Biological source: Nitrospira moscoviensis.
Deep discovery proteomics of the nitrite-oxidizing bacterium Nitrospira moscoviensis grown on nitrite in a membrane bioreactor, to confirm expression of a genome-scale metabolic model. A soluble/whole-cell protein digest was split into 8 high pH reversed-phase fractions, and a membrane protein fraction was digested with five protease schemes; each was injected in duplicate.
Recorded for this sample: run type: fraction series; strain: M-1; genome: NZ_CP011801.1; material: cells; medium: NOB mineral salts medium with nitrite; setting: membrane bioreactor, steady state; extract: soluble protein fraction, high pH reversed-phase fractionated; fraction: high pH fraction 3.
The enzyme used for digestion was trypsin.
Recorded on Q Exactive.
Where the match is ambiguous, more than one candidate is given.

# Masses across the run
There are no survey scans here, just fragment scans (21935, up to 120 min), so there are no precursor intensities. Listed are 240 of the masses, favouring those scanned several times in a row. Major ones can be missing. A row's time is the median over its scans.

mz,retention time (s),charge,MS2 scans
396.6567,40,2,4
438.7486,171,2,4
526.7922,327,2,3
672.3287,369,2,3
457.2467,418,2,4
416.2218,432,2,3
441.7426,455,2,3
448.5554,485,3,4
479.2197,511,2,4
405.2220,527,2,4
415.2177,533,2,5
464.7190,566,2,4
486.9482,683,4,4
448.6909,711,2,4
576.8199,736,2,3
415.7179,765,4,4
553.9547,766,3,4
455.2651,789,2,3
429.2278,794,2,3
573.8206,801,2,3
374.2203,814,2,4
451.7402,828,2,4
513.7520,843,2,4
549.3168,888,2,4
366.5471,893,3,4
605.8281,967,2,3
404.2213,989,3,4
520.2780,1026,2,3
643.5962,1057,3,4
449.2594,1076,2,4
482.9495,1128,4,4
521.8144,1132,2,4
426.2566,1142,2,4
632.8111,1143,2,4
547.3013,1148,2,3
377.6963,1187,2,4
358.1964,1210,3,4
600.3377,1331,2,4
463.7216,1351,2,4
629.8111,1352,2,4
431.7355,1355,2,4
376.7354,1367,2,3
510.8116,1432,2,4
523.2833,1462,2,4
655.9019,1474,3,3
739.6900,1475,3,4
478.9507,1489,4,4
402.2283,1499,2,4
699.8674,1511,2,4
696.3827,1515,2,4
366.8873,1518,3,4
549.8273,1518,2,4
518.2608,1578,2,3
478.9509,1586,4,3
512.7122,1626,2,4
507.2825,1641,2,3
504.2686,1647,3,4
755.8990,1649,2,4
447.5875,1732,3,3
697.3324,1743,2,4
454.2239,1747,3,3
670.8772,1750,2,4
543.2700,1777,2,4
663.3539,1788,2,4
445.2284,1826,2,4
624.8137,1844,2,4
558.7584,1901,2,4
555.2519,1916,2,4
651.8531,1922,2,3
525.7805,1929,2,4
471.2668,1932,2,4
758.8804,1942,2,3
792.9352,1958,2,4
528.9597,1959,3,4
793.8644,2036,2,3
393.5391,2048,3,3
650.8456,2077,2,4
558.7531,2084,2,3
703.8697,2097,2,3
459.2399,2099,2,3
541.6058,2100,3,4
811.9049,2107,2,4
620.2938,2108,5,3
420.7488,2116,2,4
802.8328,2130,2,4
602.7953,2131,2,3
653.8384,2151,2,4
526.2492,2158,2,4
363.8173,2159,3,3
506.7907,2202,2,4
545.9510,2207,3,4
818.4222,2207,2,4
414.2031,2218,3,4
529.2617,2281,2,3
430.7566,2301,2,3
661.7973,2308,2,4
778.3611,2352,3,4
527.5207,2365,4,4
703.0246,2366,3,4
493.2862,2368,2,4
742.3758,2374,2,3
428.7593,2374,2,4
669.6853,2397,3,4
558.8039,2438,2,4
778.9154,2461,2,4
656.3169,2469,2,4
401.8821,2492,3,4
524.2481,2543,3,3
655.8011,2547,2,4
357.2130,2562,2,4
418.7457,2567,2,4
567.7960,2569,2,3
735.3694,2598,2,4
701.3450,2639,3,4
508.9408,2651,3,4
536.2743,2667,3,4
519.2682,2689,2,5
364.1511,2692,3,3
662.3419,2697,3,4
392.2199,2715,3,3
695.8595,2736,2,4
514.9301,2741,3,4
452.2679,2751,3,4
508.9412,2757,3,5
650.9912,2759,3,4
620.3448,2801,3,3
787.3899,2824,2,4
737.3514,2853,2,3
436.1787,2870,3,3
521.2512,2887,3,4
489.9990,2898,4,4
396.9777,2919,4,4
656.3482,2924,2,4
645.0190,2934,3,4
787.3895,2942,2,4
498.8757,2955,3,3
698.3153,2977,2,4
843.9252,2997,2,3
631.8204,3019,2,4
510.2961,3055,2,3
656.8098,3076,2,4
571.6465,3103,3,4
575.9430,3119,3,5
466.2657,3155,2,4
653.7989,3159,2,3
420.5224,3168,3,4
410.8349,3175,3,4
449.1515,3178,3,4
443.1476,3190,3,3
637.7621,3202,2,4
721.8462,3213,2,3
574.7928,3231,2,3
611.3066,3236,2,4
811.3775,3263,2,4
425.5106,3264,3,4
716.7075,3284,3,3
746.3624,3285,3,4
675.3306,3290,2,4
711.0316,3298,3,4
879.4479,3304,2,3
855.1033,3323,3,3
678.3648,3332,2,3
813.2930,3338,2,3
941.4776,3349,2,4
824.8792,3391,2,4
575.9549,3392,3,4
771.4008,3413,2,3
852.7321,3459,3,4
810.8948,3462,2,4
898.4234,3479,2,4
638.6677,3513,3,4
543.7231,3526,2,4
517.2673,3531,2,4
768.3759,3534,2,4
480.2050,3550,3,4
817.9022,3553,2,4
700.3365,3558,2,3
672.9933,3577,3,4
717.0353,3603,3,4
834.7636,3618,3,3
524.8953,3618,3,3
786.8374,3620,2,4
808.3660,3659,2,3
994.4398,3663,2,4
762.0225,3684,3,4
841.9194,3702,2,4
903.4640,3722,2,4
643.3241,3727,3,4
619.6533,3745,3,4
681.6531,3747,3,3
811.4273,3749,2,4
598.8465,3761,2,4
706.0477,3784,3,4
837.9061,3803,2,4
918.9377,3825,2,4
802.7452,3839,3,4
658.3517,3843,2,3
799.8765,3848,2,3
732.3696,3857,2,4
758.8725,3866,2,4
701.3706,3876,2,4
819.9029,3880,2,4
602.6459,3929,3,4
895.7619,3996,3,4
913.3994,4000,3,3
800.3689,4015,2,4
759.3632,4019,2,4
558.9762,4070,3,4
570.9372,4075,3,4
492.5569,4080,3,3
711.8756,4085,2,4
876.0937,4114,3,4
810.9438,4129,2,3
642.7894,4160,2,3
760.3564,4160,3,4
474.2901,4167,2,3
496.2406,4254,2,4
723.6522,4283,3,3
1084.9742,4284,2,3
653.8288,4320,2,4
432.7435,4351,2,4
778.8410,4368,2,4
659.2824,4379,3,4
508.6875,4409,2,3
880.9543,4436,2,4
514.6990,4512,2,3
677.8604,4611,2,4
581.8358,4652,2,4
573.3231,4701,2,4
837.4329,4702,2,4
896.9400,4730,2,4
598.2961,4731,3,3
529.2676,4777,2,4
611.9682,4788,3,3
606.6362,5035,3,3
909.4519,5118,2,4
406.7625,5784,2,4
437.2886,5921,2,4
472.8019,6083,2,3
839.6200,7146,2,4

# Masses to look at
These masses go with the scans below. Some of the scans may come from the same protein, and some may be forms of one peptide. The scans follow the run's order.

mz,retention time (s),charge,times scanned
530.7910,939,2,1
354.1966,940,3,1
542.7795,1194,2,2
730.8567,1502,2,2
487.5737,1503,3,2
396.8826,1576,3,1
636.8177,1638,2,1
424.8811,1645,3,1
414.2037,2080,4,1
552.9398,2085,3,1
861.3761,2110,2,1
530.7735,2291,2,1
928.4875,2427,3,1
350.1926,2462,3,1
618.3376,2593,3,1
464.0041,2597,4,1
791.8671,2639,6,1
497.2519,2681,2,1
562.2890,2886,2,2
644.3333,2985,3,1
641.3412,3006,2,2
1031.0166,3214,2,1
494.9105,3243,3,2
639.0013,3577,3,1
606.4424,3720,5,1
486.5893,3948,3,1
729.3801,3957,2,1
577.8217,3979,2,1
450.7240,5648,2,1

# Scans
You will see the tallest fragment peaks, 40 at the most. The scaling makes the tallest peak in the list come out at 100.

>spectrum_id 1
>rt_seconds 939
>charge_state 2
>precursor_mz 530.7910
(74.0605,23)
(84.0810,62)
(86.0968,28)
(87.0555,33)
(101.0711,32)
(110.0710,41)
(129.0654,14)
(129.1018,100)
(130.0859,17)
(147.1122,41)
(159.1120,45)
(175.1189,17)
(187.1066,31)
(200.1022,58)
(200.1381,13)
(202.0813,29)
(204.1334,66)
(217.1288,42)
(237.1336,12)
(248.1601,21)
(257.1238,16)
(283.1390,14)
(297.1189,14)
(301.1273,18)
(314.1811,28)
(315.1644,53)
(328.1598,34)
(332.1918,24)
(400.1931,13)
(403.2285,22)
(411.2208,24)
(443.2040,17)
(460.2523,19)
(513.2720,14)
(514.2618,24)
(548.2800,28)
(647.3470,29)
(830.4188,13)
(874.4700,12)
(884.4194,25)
Fragment assignments: [(147.1122, "y1+"), (248.1601, "y2+"), (411.2208, "y3+"), (548.2800, "y4+"), (647.3470, "y5+"), (874.4700, "y7+"), (187.1066, "b2+"), (129.1018, "y1-H2O+"), (130.0859, "y1-NH3+"), (283.1390, "b3-H2O+"), (159.1120, "a2+"), (315.1644, "int(SNI)"), (400.1931, "int(VHY)"), (74.0605, "immonium T"), (84.0810, "immonium K-NH3"), (86.0968, "immonium L/I"), (87.0555, "immonium N"), (110.0710, "immonium H")]
Sequences that fit:
1. VSNIVHYTK [0.99]

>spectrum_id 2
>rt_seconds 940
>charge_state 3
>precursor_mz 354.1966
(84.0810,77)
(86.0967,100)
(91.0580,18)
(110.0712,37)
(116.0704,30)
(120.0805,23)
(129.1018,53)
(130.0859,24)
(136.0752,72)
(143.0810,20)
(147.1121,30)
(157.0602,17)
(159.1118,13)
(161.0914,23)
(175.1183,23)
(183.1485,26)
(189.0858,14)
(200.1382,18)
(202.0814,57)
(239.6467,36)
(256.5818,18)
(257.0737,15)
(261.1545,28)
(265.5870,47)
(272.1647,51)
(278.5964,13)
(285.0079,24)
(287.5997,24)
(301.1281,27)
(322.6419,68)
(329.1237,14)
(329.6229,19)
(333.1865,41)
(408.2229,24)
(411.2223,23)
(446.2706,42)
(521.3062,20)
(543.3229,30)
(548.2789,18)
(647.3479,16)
The same neutral mass as scan 1, at another charge and at about the same time. Recurring here: scan 1's y1+, y3+, y4+ and y5+.
Fragment assignments: [(147.1121, "y1+"), (411.2223, "y3+"), (548.2789, "y4+"), (647.3479, "y5+"), (129.1018, "y1-H2O+"), (130.0859, "y1-NH3+"), (116.0704, "y2-NH3++"), (159.1118, "a2+"), (84.0810, "immonium K-NH3"), (86.0967, "immonium L/I"), (110.0712, "immonium H"), (136.0752, "immonium Y")]
Sequences that fit:
1. VSNIVHYTK [0.99]

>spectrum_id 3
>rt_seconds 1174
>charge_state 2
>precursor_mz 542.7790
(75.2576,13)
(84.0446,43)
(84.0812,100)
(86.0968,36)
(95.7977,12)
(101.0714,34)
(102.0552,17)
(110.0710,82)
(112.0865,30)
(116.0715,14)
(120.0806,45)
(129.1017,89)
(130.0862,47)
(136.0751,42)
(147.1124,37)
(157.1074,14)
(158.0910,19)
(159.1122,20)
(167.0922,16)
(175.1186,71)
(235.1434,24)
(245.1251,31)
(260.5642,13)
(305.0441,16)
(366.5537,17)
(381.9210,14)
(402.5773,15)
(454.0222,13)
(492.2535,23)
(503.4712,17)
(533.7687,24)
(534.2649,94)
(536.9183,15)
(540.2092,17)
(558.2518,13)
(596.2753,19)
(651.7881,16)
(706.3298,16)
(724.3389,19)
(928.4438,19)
Fragment assignments: [(175.1186, "y1+"), (928.4438, "y7+"), (596.2753, "b4+"), (724.3389, "b5+"), (157.1074, "y1-H2O+"), (158.0910, "y1-NH3+"), (245.1251, "y2-NH3+"), (706.3298, "b5-H2O+"), (533.7687, "prec-H2O++"), (534.2649, "prec-NH3++"), (84.0446, "immonium E-H2O"), (101.0714, "immonium Q"), (102.0552, "immonium E"), (112.0865, "immonium R-NH3"), (120.0806, "immonium F"), (136.0751, "immonium Y")]
Sequences that fit:
1. RFYEQVSR [0.95]

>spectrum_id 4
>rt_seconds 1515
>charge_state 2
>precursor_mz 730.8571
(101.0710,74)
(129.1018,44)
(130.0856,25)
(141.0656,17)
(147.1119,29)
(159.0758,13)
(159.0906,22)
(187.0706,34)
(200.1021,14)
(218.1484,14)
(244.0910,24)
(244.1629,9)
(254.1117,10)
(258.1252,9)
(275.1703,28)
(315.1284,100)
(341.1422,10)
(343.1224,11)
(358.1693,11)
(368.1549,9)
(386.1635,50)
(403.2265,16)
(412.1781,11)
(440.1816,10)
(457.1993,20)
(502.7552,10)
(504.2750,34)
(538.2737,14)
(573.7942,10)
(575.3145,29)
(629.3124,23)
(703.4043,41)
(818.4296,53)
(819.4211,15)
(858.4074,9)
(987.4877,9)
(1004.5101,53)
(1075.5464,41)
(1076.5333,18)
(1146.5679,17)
Fragment assignments: [(147.1119, "y1+"), (218.1484, "y2+"), (275.1703, "y3+"), (403.2265, "y4+"), (504.2750, "y5+"), (575.3145, "y6+"), (703.4043, "y7+"), (818.4296, "y8+"), (1004.5101, "y9+"), (502.7552, "y9++"), (1075.5464, "y10+"), (538.2737, "y10++"), (1146.5679, "y11+"), (573.7942, "y11++"), (187.0706, "b2+"), (315.1284, "b3+"), (386.1635, "b4+"), (457.1993, "b5+"), (129.1018, "y1-H2O+"), (130.0856, "y1-NH3+"), (987.4877, "y9-NH3+"), (629.3124, "y12-NH3++"), (368.1549, "b4-H2O+"), (159.0758, "a2+"), (358.1693, "a4+"), (200.1021, "int(QA)"), (244.0910, "int(DQ)"), (101.0710, "immonium Q"), (159.0906, "immonium W")]
Sequences that fit:
1. ADQAAWDKATQGAK [0.99]

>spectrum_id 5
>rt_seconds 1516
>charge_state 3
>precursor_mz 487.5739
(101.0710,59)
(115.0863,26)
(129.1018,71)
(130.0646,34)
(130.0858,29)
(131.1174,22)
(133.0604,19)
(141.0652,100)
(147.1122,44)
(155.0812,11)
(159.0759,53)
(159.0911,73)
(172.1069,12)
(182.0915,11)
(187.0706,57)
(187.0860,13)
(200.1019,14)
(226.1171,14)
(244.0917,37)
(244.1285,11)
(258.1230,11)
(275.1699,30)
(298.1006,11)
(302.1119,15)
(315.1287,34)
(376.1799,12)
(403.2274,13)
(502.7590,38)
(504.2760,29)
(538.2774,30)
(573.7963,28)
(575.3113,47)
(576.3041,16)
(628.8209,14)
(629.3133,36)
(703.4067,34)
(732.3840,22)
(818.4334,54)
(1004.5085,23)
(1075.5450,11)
The same neutral mass as scan 4, at another charge and at about the same time. Shared peaks include scan 4's y6+, y7+, y8+, y9+, y9++, y10+, y10++ and y11++.
Fragment assignments: [(147.1122, "y1+"), (275.1699, "y3+"), (403.2274, "y4+"), (504.2760, "y5+"), (575.3113, "y6+"), (703.4067, "y7+"), (818.4334, "y8+"), (1004.5085, "y9+"), (502.7590, "y9++"), (1075.5450, "y10+"), (538.2774, "y10++"), (573.7963, "y11++"), (187.0706, "b2+"), (315.1287, "b3+"), (129.1018, "y1-H2O+"), (130.0858, "y1-NH3+"), (244.1285, "y5-NH3++"), (628.8209, "y12-H2O++"), (629.3133, "y12-NH3++"), (298.1006, "b3-NH3+"), (159.0759, "a2+"), (172.1069, "int(QA-CO)"), (200.1019, "int(QA)"), (244.0917, "int(DQ)"), (258.1230, "int(AW)"), (302.1119, "int(WD)"), (101.0710, "immonium Q"), (159.0911, "immonium W")]
Sequences that fit:
1. ADQAAWDKATQGAK [0.99]

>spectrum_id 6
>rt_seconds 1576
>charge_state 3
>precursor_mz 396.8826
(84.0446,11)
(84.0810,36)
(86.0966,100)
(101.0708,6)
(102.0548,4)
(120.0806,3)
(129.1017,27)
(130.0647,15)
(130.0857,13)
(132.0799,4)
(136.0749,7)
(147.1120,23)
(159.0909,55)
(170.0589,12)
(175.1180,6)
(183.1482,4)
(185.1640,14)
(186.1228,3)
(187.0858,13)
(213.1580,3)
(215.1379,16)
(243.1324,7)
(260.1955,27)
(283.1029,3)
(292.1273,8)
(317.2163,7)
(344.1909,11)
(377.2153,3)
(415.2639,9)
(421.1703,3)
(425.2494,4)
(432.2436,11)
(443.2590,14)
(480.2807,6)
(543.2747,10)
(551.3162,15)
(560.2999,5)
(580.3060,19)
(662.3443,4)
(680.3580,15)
Fragment assignments: [(147.1120, "y1+"), (260.1955, "y2+"), (432.2436, "y4+"), (560.2999, "y5+"), (186.1228, "b2+"), (344.1909, "b4+"), (443.2590, "b5+"), (129.1017, "y1-H2O+"), (130.0857, "y1-NH3+"), (543.2747, "y5-NH3+"), (425.2494, "b5-H2O+"), (415.2639, "a5+"), (84.0446, "immonium Q-NH3"), (84.0810, "immonium K-NH3"), (86.0966, "immonium L/I"), (101.0708, "immonium Q"), (159.0909, "immonium W")]
Sequences that fit:
1. KGSAVWQGDLK [0.99]

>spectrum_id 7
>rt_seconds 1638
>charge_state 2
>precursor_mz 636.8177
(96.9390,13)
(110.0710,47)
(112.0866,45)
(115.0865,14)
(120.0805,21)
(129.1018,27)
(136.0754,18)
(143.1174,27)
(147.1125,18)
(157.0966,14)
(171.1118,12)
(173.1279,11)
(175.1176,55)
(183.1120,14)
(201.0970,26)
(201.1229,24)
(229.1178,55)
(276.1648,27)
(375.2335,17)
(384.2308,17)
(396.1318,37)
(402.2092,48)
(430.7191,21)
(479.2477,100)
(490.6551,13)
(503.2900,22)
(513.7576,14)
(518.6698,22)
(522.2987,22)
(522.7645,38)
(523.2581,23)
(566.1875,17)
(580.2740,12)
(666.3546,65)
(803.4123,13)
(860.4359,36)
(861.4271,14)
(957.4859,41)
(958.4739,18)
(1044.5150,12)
Fragment assignments: [(175.1176, "y1+"), (375.2335, "y3+"), (503.2900, "y4+"), (666.3546, "y5+"), (803.4123, "y6+"), (402.2092, "y6++"), (860.4359, "y7+"), (430.7191, "y7++"), (957.4859, "y8+"), (479.2477, "y8++"), (1044.5150, "y9+"), (522.7645, "y9++"), (580.2740, "y10++"), (229.1178, "b2+"), (513.7576, "y9-H2O++"), (201.1229, "a2+"), (110.0710, "immonium H"), (112.0866, "immonium R-NH3"), (136.0754, "immonium Y")]
Sequences that fit:
1. IDSPGHYQSLR [0.99]

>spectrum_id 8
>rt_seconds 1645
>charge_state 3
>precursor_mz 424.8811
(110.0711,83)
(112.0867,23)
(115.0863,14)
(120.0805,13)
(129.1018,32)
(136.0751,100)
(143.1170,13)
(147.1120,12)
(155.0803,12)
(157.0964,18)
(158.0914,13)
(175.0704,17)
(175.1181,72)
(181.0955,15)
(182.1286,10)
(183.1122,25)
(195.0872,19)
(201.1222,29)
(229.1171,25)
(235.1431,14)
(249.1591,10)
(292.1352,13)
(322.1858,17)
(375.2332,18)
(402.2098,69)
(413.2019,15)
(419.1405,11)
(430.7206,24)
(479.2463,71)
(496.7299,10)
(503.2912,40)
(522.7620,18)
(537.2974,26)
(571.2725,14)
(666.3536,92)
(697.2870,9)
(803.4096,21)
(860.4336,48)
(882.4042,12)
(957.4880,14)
Same neutral mass as scan 7, at another charge and at about the same time. Recurring here: that scan's y5+, y6+, y6++, y7+, y7++, y8+, y8++ and y9++.
Fragment assignments: [(175.1181, "y1+"), (375.2332, "y3+"), (503.2912, "y4+"), (666.3536, "y5+"), (803.4096, "y6+"), (402.2098, "y6++"), (860.4336, "y7+"), (430.7206, "y7++"), (957.4880, "y8+"), (479.2463, "y8++"), (522.7620, "y9++"), (229.1171, "b2+"), (413.2019, "b4+"), (158.0914, "y1-NH3+"), (571.2725, "y10-H2O++"), (201.1222, "a2+"), (155.0803, "int(PG)"), (195.0872, "int(GH)"), (110.0711, "immonium H"), (112.0867, "immonium R-NH3"), (136.0751, "immonium Y")]
Sequences that fit:
1. IDSPGHYQSLR [0.99]

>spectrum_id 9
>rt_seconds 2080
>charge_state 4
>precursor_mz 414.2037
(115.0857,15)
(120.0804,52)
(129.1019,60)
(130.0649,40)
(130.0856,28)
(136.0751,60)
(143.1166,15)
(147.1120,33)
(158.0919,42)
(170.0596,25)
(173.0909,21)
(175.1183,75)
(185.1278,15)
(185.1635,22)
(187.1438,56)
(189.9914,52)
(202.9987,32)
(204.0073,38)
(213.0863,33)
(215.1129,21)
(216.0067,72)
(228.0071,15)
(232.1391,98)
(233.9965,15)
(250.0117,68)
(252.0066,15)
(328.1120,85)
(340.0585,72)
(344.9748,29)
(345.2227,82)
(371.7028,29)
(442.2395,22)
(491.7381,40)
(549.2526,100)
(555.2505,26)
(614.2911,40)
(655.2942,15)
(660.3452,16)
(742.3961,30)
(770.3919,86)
Fragment assignments: [(175.1183, "y1+"), (232.1391, "y2+"), (345.2227, "y3+"), (770.3919, "b6+"), (491.7381, "b8++"), (549.2526, "b9++"), (655.2942, "b11++"), (158.0919, "y1-NH3+"), (215.1129, "y2-NH3+"), (442.2395, "y4-H2O+"), (742.3961, "a6+"), (328.1120, "int(PDD)"), (120.0804, "immonium F")]
Sequences that fit:
1. IRFESHPDDPDLGR [0.90]

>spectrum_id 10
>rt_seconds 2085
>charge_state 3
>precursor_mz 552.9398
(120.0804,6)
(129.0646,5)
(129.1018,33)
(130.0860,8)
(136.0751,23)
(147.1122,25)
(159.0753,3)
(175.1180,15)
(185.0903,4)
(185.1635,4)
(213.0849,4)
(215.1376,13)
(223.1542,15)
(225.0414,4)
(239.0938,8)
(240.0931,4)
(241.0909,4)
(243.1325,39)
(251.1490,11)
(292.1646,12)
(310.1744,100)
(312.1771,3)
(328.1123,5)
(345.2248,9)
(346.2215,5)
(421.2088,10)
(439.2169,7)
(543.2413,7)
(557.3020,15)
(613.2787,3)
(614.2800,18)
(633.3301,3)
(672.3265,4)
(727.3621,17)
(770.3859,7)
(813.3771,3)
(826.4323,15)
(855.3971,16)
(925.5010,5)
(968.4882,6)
Fragment assignments: [(175.1180, "y1+"), (345.2248, "y3+"), (557.3020, "y5+"), (672.3265, "y6+"), (633.3301, "b5+"), (770.3859, "b6+"), (120.0804, "immonium F")]
Sequences that fit:
1. IRFESHPDDPDLGR picked at isotope +3 [0.85]

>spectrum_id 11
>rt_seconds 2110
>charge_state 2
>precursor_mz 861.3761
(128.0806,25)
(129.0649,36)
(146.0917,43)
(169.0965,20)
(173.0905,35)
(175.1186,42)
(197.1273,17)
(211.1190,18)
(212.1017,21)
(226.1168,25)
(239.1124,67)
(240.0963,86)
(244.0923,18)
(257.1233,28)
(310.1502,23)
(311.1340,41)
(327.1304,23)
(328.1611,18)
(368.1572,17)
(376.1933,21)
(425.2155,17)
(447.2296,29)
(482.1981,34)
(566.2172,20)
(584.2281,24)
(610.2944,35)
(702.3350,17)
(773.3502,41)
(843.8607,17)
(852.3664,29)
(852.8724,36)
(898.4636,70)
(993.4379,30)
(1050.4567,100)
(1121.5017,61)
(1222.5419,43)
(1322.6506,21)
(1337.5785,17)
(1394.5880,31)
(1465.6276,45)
Fragment assignments: [(175.1186, "y1+"), (376.1933, "y3+"), (447.2296, "y4+"), (610.2944, "y5+"), (773.3502, "y6+"), (993.4379, "y8+"), (1050.4567, "y9+"), (1121.5017, "y10+"), (1222.5419, "y11+"), (1337.5785, "y12+"), (1394.5880, "y13+"), (1465.6276, "y14+"), (257.1233, "b2+"), (328.1611, "b3+"), (239.1124, "b2-H2O+"), (240.0963, "b2-NH3+"), (310.1502, "b3-H2O+"), (311.1340, "b3-NH3+"), (368.1572, "b4-NH3+"), (482.1981, "b5-H2O+"), (584.2281, "b6-NH3+"), (852.3664, "prec-H2O++"), (852.8724, "prec-NH3++"), (129.0649, "int(AG)"), (173.0905, "int(TA)"), (244.0923, "int(AGD)"), (327.1304, "int(YY)")]
Sequences that fit:
1. QQAGDTAGGYYYASNR [0.99]

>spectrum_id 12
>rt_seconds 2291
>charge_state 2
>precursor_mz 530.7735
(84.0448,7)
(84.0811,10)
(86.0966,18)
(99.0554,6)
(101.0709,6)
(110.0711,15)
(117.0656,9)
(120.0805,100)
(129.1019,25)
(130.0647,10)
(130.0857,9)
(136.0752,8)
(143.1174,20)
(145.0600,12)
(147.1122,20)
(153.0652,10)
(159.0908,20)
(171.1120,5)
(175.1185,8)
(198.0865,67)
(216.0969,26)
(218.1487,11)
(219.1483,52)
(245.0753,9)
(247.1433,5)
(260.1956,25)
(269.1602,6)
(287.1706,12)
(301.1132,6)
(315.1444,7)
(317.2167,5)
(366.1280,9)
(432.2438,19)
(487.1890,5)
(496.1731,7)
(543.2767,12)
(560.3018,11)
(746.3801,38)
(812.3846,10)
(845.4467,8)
Compared with scan 6, this peptide measures about 128.09 Da lighter. The peaks in common include scan 6's y1+, y2+, y4+ and y5+. Shifted by that mass: scan 6's b4+ to 216.0969 (b3+ here).
Fragment assignments: [(147.1122, "y1+"), (260.1956, "y2+"), (432.2438, "y4+"), (560.3018, "y5+"), (746.3801, "y6+"), (845.4467, "y7+"), (145.0600, "b2+"), (216.0969, "b3+"), (129.1019, "y1-H2O+"), (130.0857, "y1-NH3+"), (543.2767, "y5-NH3+"), (198.0865, "b3-H2O+"), (117.0656, "a2+"), (143.1174, "int(AV-CO)"), (171.1120, "int(AV)"), (301.1132, "int(QGD)"), (315.1444, "int(WQ)"), (487.1890, "int(WQGD)"), (84.0448, "immonium Q-NH3"), (84.0811, "immonium K-NH3"), (86.0966, "immonium L/I"), (101.0709, "immonium Q"), (159.0908, "immonium W")]
Sequences that fit:
1. GSAVWQGDLK [0.99]

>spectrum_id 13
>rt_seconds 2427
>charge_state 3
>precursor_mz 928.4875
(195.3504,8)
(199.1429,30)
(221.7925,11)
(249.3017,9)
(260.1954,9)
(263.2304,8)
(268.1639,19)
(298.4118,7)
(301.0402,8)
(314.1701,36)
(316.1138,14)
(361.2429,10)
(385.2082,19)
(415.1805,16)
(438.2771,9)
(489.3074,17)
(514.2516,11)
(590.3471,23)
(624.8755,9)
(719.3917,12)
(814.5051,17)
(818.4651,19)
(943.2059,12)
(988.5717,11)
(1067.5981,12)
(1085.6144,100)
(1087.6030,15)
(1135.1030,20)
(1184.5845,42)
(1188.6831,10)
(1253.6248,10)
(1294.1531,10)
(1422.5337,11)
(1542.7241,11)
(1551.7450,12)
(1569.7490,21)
Fragment assignments: [(260.1954, "y2+"), (361.2429, "y3+"), (489.3074, "y5+"), (590.3471, "y6+"), (719.3917, "y7+"), (818.4651, "y8+"), (988.5717, "y10+"), (1085.6144, "y11+"), (1135.1030, "y24++"), (199.1429, "b2+"), (314.1701, "b3+"), (385.2082, "b4+"), (514.2516, "b5+"), (1569.7490, "b17+"), (1067.5981, "y11-H2O+"), (1551.7450, "b17-H2O+"), (1253.6248, "b27-NH3++"), (268.1639, "int(PAV)"), (316.1138, "int(DAE)"), (415.1805, "int(VDAE)")]
Sequences that fit:
1. VVDAEPGVRGDTASGGTKPAVVETGATIK picked at isotope +1 [0.90]

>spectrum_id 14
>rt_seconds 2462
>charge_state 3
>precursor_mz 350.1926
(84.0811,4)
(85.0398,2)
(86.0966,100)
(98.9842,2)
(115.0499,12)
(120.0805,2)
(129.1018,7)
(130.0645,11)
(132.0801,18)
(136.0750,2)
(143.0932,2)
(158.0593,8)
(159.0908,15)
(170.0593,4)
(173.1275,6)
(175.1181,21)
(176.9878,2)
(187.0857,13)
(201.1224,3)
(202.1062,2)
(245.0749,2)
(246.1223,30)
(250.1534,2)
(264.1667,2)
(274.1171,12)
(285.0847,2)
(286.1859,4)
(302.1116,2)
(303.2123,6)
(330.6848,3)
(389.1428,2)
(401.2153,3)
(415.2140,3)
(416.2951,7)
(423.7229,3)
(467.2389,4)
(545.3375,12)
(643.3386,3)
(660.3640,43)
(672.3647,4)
Fragment assignments: none
Sequences that fit: no confident match

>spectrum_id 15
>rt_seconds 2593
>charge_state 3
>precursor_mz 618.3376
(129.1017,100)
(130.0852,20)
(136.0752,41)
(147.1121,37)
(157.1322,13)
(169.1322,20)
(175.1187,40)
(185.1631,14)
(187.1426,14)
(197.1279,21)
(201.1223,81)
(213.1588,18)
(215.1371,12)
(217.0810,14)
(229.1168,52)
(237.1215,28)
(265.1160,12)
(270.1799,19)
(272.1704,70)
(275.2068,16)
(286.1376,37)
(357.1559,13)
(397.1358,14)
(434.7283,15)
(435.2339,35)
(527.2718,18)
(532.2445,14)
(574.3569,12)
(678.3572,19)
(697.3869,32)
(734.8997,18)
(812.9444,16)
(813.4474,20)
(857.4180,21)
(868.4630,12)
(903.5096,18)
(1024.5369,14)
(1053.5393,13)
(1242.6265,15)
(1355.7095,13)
Fragment assignments: [(147.1121, "y1+"), (275.2068, "y2+"), (574.3569, "y5+"), (903.5096, "y8+"), (1242.6265, "y11+"), (1355.7095, "y12+"), (678.3572, "y12++"), (734.8997, "y13++"), (812.9444, "y15++"), (229.1168, "b2+"), (286.1376, "b3+"), (129.1017, "y1-H2O+"), (130.0852, "y1-NH3+"), (868.4630, "y16-H2O++"), (201.1223, "a2+"), (270.1799, "int(GVI)"), (813.4474, "y15++ iso1")]
Sequences that fit:
1. VEGVILDSHETVGELKK [0.99]

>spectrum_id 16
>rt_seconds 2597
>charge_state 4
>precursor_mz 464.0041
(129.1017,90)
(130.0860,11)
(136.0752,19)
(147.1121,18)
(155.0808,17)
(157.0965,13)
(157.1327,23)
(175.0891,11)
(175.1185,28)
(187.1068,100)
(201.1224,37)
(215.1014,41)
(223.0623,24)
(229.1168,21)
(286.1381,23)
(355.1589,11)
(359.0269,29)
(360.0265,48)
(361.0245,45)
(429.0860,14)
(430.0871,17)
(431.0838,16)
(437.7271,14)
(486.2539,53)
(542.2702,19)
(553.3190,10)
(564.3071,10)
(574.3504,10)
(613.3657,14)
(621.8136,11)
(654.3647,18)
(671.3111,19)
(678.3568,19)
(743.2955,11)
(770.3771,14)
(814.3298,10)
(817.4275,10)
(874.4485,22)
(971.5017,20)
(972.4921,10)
Same neutral mass as scan 15, at another charge and at about the same time. Shared peaks include that scan's b2+, b3+, y1+, y5+ and y12++.
Fragment assignments: [(147.1121, "y1+"), (574.3504, "y5+"), (564.3071, "y10++"), (621.8136, "y11++"), (678.3568, "y12++"), (229.1168, "b2+"), (286.1381, "b3+"), (129.1017, "y1-H2O+"), (130.0860, "y1-NH3+"), (201.1224, "a2+")]
Sequences that fit:
1. VEGVILDSHETVGELKK [0.90]
Further peaks fit a co-eluting peptide: DVAMPGYTHLQR/3 at m/z 463.23, with y1+ 175.1185, b2+ 215.1014, y4+ 553.3190, y5+ 654.3647, y6+ 817.4275, y7+ 874.4485, y8+ 971.5017

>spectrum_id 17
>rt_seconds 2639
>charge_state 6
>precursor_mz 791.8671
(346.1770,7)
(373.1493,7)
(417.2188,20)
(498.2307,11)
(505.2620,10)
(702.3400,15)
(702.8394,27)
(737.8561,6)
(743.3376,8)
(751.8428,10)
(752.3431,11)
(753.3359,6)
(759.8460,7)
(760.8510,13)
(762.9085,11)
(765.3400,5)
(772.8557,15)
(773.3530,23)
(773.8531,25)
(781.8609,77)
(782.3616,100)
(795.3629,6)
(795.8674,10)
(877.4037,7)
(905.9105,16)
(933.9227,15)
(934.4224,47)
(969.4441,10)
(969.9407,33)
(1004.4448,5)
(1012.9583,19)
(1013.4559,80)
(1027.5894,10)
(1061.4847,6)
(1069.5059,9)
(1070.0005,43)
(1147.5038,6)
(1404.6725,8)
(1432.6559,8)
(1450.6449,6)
Fragment assignments: none
Sequences that fit: not identified

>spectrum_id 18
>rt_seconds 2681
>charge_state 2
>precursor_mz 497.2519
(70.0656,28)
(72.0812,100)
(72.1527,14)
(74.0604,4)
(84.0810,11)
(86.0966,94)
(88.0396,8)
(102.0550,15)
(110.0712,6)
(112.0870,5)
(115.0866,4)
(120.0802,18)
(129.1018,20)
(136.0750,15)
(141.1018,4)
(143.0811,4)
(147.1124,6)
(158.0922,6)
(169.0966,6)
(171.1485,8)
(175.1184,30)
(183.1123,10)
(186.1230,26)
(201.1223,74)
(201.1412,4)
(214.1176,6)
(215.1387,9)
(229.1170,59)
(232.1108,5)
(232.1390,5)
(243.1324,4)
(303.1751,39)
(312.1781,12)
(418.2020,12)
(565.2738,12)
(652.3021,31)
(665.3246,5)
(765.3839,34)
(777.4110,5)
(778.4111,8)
Fragment assignments: [(175.1184, "y1+"), (232.1390, "y2+"), (303.1751, "y3+"), (418.2020, "y4+"), (565.2738, "y5+"), (652.3021, "y6+"), (765.3839, "y7+"), (229.1170, "b2+"), (158.0922, "y1-NH3+"), (201.1223, "a2+"), (215.1387, "int(EL-CO)"), (243.1324, "int(EL)"), (72.0812, "immonium V"), (86.0966, "immonium L/I"), (88.0396, "immonium D"), (102.0550, "immonium E"), (112.0870, "immonium R-NH3"), (120.0802, "immonium F")]
Sequences that fit:
1. VELSFDAGR [0.99]

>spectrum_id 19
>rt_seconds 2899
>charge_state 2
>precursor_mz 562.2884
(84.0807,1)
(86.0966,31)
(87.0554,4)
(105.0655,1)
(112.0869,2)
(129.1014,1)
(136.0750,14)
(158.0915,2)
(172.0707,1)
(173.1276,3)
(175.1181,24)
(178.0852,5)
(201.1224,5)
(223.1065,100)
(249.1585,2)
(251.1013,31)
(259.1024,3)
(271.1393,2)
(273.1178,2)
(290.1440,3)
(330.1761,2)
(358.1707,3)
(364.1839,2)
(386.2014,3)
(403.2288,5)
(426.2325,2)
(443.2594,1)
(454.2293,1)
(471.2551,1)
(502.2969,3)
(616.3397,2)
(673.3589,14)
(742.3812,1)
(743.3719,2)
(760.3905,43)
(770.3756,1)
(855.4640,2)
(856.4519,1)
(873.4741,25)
Fragment assignments: [(175.1181, "y1+"), (290.1440, "y2+"), (403.2288, "y3+"), (502.2969, "y4+"), (616.3397, "y5+"), (673.3589, "y6+"), (760.3905, "y7+"), (873.4741, "y8+"), (251.1013, "b2+"), (364.1839, "b3+"), (158.0915, "y1-NH3+"), (273.1178, "y2-NH3+"), (386.2014, "y3-NH3+"), (742.3812, "y7-H2O+"), (855.4640, "y8-H2O+"), (856.4519, "y8-NH3+"), (223.1065, "a2+"), (172.0707, "int(GN)"), (173.1276, "int(LS-CO)"), (201.1224, "int(LS)"), (259.1024, "int(SGN)"), (271.1393, "int(GNV)"), (358.1707, "int(SGNV)"), (86.0966, "immonium L/I"), (87.0554, "immonium N"), (112.0869, "immonium R-NH3"), (136.0750, "immonium Y")]
Sequences that fit:
1. SYLSGNVLDR [0.99]

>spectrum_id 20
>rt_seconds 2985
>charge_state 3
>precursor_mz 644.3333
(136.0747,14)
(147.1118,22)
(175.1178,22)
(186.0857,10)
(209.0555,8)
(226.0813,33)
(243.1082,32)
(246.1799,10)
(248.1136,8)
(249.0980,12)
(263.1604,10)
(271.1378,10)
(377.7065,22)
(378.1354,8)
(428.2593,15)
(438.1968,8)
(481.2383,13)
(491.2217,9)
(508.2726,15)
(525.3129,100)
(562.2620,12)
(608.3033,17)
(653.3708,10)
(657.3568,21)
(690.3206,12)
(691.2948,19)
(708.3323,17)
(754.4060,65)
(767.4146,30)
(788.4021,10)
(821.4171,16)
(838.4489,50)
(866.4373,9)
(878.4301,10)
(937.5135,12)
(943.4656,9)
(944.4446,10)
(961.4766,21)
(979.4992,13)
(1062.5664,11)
Fragment assignments: [(147.1118, "y1+"), (246.1799, "y2+"), (788.4021, "y14++"), (243.1082, "b2+"), (226.0813, "b2-NH3+")]
Sequences that fit:
1. NQLGENADLLKENM[Oxidation]VVK [0.90]

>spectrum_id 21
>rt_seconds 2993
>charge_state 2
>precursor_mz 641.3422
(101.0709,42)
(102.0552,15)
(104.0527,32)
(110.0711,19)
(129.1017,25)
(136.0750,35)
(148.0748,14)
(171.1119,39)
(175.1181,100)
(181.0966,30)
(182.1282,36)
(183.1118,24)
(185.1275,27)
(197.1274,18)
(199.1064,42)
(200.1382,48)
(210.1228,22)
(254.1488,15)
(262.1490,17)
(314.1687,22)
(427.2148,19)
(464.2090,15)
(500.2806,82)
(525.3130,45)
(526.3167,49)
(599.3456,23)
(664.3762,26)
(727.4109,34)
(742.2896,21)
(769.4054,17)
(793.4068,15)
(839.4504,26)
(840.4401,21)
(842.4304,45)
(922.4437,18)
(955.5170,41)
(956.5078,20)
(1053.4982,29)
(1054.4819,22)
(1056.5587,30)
Fragment assignments: [(175.1181, "y1+"), (500.2806, "y4+"), (599.3456, "y5+"), (727.4109, "y6+"), (842.4304, "y7+"), (955.5170, "y8+"), (1056.5587, "y9+"), (101.0709, "a2+"), (427.2148, "int(PTLD)")]
Sequences that fit:
1. GAPTLDQVPLDR [0.99]

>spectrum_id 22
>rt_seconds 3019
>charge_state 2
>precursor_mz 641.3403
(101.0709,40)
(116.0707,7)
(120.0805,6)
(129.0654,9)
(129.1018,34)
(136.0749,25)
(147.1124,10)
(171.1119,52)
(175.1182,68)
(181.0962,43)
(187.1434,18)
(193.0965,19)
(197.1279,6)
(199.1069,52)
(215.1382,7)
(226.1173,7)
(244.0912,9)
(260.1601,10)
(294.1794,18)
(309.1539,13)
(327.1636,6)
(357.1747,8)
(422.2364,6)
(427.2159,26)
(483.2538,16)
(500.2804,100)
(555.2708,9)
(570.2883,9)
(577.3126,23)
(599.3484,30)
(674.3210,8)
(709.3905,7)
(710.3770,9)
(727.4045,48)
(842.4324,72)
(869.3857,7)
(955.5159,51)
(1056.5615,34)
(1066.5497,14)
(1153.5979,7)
Same precursor as scan 21 and at about the same time. Shared peaks include that scan's y1+, y4+, y5+, y6+, y7+, y8+ and y9+.
Fragment assignments: [(175.1182, "y1+"), (500.2804, "y4+"), (599.3484, "y5+"), (727.4045, "y6+"), (842.4324, "y7+"), (955.5159, "y8+"), (1056.5615, "y9+"), (577.3126, "y10++"), (129.0654, "b2+"), (226.1173, "b3+"), (327.1636, "b4+"), (555.2708, "b6+"), (483.2538, "y4-NH3+"), (709.3905, "y6-H2O+"), (710.3770, "y6-NH3+"), (309.1539, "b4-H2O+"), (422.2364, "b5-H2O+"), (101.0709, "a2+"), (171.1119, "int(PT-CO)"), (181.0962, "int(PT-H2O)"), (187.1434, "int(TL-CO)"), (197.1279, "int(VP)"), (199.1069, "int(PT)"), (215.1382, "int(TL)"), (244.0912, "int(DQ)"), (357.1747, "int(LDQ)"), (427.2159, "int(PTLD)")]
Sequences that fit:
1. GAPTLDQVPLDR [0.99]

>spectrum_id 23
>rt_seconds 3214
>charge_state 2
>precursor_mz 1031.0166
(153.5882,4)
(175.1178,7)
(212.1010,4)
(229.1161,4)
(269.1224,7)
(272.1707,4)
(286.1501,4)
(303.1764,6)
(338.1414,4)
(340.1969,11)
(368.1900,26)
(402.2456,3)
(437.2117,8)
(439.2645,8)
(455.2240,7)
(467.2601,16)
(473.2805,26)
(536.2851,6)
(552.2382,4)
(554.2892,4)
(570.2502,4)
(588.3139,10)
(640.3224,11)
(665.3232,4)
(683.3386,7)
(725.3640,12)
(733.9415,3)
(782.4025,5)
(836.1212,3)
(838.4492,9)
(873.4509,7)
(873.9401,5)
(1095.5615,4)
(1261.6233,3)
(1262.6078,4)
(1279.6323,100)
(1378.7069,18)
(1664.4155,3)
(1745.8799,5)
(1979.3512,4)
Fragment assignments: [(175.1178, "y1+"), (303.1764, "y2+"), (402.2456, "y3+"), (473.2805, "y4+"), (588.3139, "y5+"), (725.3640, "y6+"), (838.4492, "y7+"), (1095.5615, "y9+"), (1279.6323, "y11+"), (640.3224, "y11++"), (1378.7069, "y12+"), (1745.8799, "y17+"), (873.4509, "y17++"), (229.1161, "b2+"), (683.3386, "b8+"), (782.4025, "b9+"), (286.1501, "y2-NH3+"), (1261.6233, "y11-H2O+"), (1262.6078, "y11-NH3+"), (665.3232, "b8-H2O+"), (212.1010, "int(PGG)"), (269.1224, "int(PGGG)"), (368.1900, "int(PGGGV)"), (437.2117, "int(IHDA)"), (467.2601, "int(PGGGVV)")]
Sequences that fit:
1. IDSPGGGVVPSQEIHDAVQR [0.99]

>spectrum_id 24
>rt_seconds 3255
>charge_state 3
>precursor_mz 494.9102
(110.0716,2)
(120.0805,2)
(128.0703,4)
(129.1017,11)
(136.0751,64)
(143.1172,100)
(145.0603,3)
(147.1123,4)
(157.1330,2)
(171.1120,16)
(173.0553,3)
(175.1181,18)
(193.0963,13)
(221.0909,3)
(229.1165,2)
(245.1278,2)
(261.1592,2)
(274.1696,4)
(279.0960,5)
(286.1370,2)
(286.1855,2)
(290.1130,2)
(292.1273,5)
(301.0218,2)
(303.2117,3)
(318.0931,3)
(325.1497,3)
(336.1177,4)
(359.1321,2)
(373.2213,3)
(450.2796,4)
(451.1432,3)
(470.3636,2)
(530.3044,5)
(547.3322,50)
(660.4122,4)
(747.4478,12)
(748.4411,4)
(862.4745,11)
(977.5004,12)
Fragment assignments: [(175.1181, "y1+"), (303.2117, "y2+"), (450.2796, "y3+"), (547.3322, "y4+"), (274.1696, "y4++"), (660.4122, "y5+"), (747.4478, "y6+"), (862.4745, "y7+"), (977.5004, "y8+"), (171.1120, "b2+"), (286.1370, "b3+"), (286.1855, "y2-NH3+"), (530.3044, "y4-NH3+"), (325.1497, "b4-H2O+"), (143.1172, "a2+"), (145.0603, "int(DG-CO)"), (173.0553, "int(DG)"), (193.0963, "int(GY-CO)"), (221.0909, "int(GY)"), (229.1165, "int(ID)"), (245.1278, "int(PF)"), (279.0960, "int(YD)"), (318.0931, "int(DDS)"), (336.1177, "int(DGY)"), (373.2213, "int(PFK)"), (451.1432, "int(DGYD)"), (120.0805, "immonium F"), (136.0751, "immonium Y")]
Sequences that fit:
1. GIDGYDDSIPFKR [0.99]

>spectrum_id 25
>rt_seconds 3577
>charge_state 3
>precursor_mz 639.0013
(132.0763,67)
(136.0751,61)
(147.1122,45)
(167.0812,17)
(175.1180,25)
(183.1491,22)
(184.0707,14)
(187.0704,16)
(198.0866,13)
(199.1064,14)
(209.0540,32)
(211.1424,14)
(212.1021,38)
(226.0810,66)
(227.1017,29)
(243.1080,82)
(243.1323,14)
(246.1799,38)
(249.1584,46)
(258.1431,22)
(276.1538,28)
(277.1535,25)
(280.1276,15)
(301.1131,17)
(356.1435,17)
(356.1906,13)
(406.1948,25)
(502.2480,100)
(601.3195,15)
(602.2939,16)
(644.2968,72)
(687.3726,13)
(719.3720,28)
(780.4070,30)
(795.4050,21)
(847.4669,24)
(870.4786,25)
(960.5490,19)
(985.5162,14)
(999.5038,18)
Compared with scan 20, this peptide measures about 16.00 Da lighter. Shared peaks include scan 20's b2+, y1+ and y2+. Moved by the same mass, divided by the ion's charge: that scan's y14++ to 780.4070.
Fragment assignments: [(147.1122, "y1+"), (246.1799, "y2+"), (719.3720, "y6+"), (847.4669, "y7+"), (960.5490, "y8+"), (687.3726, "y12++"), (780.4070, "y14++"), (243.1080, "b2+"), (356.1906, "b3+"), (226.0810, "b2-NH3+"), (301.1131, "int(GEN)")]
Sequences that fit:
1. NQLGENADLLKENMVVK [0.99]

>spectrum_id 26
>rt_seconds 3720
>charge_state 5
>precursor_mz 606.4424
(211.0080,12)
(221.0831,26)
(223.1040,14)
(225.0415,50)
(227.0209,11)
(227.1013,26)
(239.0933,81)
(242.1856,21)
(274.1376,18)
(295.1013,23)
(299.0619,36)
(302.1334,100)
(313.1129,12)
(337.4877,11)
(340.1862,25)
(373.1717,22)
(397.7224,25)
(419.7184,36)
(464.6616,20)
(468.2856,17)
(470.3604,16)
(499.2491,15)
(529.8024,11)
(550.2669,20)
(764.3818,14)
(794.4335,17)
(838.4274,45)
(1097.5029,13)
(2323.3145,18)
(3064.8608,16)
Fragment assignments: none
Sequences that fit: no peptide assigned

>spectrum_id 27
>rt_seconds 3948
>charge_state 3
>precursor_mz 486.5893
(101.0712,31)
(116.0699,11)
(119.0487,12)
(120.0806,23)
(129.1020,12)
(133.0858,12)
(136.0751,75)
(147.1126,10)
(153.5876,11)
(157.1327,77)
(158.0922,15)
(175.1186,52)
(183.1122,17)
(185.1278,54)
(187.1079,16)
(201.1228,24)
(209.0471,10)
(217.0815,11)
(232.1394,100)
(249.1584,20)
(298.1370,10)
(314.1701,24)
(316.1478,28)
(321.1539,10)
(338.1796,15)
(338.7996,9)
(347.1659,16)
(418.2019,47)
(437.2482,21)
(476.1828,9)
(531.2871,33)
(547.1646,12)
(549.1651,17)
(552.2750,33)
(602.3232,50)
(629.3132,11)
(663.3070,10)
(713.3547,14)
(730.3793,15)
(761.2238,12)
Fragment assignments: [(175.1186, "y1+"), (232.1394, "y2+"), (347.1659, "y3+"), (418.2019, "y4+"), (531.2871, "y5+"), (602.3232, "y6+"), (730.3793, "y7+"), (185.1278, "b2+"), (314.1701, "b3+"), (629.3132, "b6+"), (158.0922, "y1-NH3+"), (713.3547, "y7-NH3+"), (157.1327, "a2+"), (183.1122, "int(VT-H2O)"), (201.1228, "int(VT)"), (217.0815, "int(TD)"), (298.1370, "int(VTD-H2O)"), (316.1478, "int(VTD)"), (101.0712, "immonium Q")]
Sequences that fit:
1. ALEVTDVQALADGR [0.99]

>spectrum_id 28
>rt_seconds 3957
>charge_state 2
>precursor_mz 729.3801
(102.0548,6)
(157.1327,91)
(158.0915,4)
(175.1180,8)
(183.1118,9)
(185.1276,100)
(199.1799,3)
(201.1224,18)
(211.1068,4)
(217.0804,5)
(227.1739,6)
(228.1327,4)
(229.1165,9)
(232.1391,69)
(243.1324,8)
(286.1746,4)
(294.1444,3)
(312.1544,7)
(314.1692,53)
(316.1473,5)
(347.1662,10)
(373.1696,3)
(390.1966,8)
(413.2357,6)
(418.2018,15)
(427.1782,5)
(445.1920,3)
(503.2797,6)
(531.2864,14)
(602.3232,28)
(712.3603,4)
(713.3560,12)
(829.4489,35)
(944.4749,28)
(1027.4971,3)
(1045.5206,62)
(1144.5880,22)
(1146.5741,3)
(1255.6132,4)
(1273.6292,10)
Same neutral mass as scan 27, at another charge and at about the same time. Shared peaks include scan 27's b2+, b3+, y1+, y2+, y3+, y4+, y5+ and y6+.
Fragment assignments: [(175.1180, "y1+"), (232.1391, "y2+"), (347.1662, "y3+"), (418.2018, "y4+"), (531.2864, "y5+"), (602.3232, "y6+"), (829.4489, "y8+"), (944.4749, "y9+"), (1045.5206, "y10+"), (1144.5880, "y11+"), (1273.6292, "y12+"), (185.1276, "b2+"), (314.1692, "b3+"), (413.2357, "b4+"), (158.0915, "y1-NH3+"), (713.3560, "y7-NH3+"), (1255.6132, "y12-H2O+"), (157.1327, "a2+"), (286.1746, "a3+"), (183.1118, "int(VT-H2O)"), (201.1224, "int(VT)"), (211.1068, "int(EV-H2O)"), (217.0804, "int(TD)"), (228.1327, "int(VQ)"), (229.1165, "int(EV)"), (243.1324, "int(LE)"), (316.1473, "int(VTD)"), (445.1920, "int(EVTD)"), (102.0548, "immonium E")]
Sequences that fit:
1. ALEVTDVQALADGR [0.99]

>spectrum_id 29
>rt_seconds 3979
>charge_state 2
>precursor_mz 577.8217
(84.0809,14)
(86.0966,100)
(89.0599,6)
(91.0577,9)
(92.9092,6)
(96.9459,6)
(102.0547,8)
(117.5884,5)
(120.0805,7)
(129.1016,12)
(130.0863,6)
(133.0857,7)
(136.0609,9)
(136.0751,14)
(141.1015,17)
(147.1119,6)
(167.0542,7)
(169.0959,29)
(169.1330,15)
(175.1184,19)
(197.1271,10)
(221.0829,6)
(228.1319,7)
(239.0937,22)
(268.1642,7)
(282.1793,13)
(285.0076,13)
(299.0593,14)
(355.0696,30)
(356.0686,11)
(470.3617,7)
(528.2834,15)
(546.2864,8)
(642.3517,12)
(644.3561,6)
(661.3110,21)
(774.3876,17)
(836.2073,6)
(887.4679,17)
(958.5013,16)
Fragment assignments: [(175.1184, "y1+"), (546.2864, "y4+"), (661.3110, "y5+"), (774.3876, "y6+"), (887.4679, "y7+"), (958.5013, "y8+"), (528.2834, "y9++"), (197.1271, "b2+"), (268.1642, "b3+"), (169.1330, "a2+"), (141.1015, "int(PA-CO)"), (169.0959, "int(PA)"), (282.1793, "int(PAL)"), (86.0966, "immonium L/I"), (102.0547, "immonium E")]
Sequences that fit:
1. VPALLDEIER [0.99]

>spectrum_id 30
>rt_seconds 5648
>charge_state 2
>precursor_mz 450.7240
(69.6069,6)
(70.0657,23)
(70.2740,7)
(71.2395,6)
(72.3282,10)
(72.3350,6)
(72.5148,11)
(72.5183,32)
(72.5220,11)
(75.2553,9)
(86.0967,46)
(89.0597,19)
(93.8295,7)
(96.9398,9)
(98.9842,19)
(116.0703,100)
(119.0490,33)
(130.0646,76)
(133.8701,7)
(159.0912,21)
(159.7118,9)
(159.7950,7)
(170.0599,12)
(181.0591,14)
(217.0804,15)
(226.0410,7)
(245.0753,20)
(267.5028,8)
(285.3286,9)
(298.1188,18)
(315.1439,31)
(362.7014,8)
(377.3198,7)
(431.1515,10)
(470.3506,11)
Fragment assignments: [(116.0703, "y1+"), (245.0753, "b2+"), (431.1515, "b3+"), (217.0804, "a2+"), (70.0657, "immonium P"), (86.0967, "immonium L/I"), (159.0912, "immonium W")]
Sequences that fit:
1. DEWQLLP [0.85]

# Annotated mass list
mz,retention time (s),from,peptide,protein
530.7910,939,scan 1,VSNIVHYTK,hisD
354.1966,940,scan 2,VSNIVHYTK,hisD
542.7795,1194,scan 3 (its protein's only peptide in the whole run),RFYEQVSR,Putative Acyltransferase (A0A0K2G7E9) (rests on one peptide)
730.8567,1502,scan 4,ADQAAWDKATQGAK,osmC
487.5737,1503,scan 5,ADQAAWDKATQGAK,osmC
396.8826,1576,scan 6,KGSAVWQGDLK,osmC
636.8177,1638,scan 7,IDSPGHYQSLR,Conserved exported protein (A0A0K2G9Y7)
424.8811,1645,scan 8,IDSPGHYQSLR,Conserved exported protein (A0A0K2G9Y7)
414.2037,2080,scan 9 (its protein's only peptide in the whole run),IRFESHPDDPDLGR,Uncharacterized protein (A0A0K2G7W3) (rests on one peptide)
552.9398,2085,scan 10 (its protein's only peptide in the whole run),IRFESHPDDPDLGR picked at isotope +3,Uncharacterized protein (A0A0K2G7W3) (rests on one peptide)
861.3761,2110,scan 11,QQAGDTAGGYYYASNR,Putative cyclase (A0A0K2GCQ4)
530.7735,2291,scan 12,GSAVWQGDLK,osmC
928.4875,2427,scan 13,VVDAEPGVRGDTASGGTKPAVVETGATIK picked at isotope +1,efp
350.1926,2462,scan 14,no label,-
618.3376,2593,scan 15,VEGVILDSHETVGELKK,"Putative Peptidase S49, signal peptide peptidase SppA (A0A0K2G741)"
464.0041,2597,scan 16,VEGVILDSHETVGELKK,"Putative Peptidase S49, signal peptide peptidase SppA (A0A0K2G741)"
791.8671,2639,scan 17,no label,-
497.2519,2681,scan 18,VELSFDAGR,Conserved exported protein (A0A0K2G9Y7)
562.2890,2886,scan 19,SYLSGNVLDR,efp
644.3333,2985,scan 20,NQLGENADLLKENM[Oxidation]VVK,efp
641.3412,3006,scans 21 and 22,GAPTLDQVPLDR,Putative cyclase (A0A0K2GCQ4)
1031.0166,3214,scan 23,IDSPGGGVVPSQEIHDAVQR,"Putative Peptidase S49, signal peptide peptidase SppA (A0A0K2G741)"
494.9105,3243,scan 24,GIDGYDDSIPFKR,Conserved exported protein (A0A0K2G9Y7)
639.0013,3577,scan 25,NQLGENADLLKENMVVK,efp
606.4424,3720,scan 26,no label,-
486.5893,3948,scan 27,ALEVTDVQALADGR,"Putative Peptidase S49, signal peptide peptidase SppA (A0A0K2G741)"
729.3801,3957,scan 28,ALEVTDVQALADGR,"Putative Peptidase S49, signal peptide peptidase SppA (A0A0K2G741)"
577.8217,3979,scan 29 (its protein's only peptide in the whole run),VPALLDEIER,Nitrogen regulatory protein P-II (A0A0K2GFK0) (rests on one peptide)
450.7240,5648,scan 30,DEWQLLP,Uncharacterized protein (A0A0K2G985)

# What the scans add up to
- Scans 4, 5, 6 and 12: 3 peptides of Osmotically inducible, stress-inducible membrane protein (osmC, A0A0K2GCW1). These scans cover residues 4-14 and 107-120 of its 141 residues.
- Scans 7, 8, 18 and 24: 3 peptides of Conserved exported protein (NITMOv2_1358, A0A0K2G9Y7). These scans cover residues 153-165, 237-247 and 267-275 of its 345 residues.
- Scans 11, 21 and 22: 2 peptides of Putative cyclase (NITMOv2_2228, A0A0K2GCQ4). These scans cover residues 66-81 and 101-112 of its 276 residues.
- Scans 13, 19, 20 and 25: 3 peptides of Elongation factor P (efp, A0A0K2GC09). These scans cover residues 43-52, 96-112 and 133-161 of its 186 residues.
- Scans 15, 16, 23, 27 and 28: 3 peptides of Putative Peptidase S49, signal peptide peptidase SppA (NITMOv2_0360, A0A0K2G741). These scans cover residues 54-70, 84-103 and 211-224 of its 300 residues.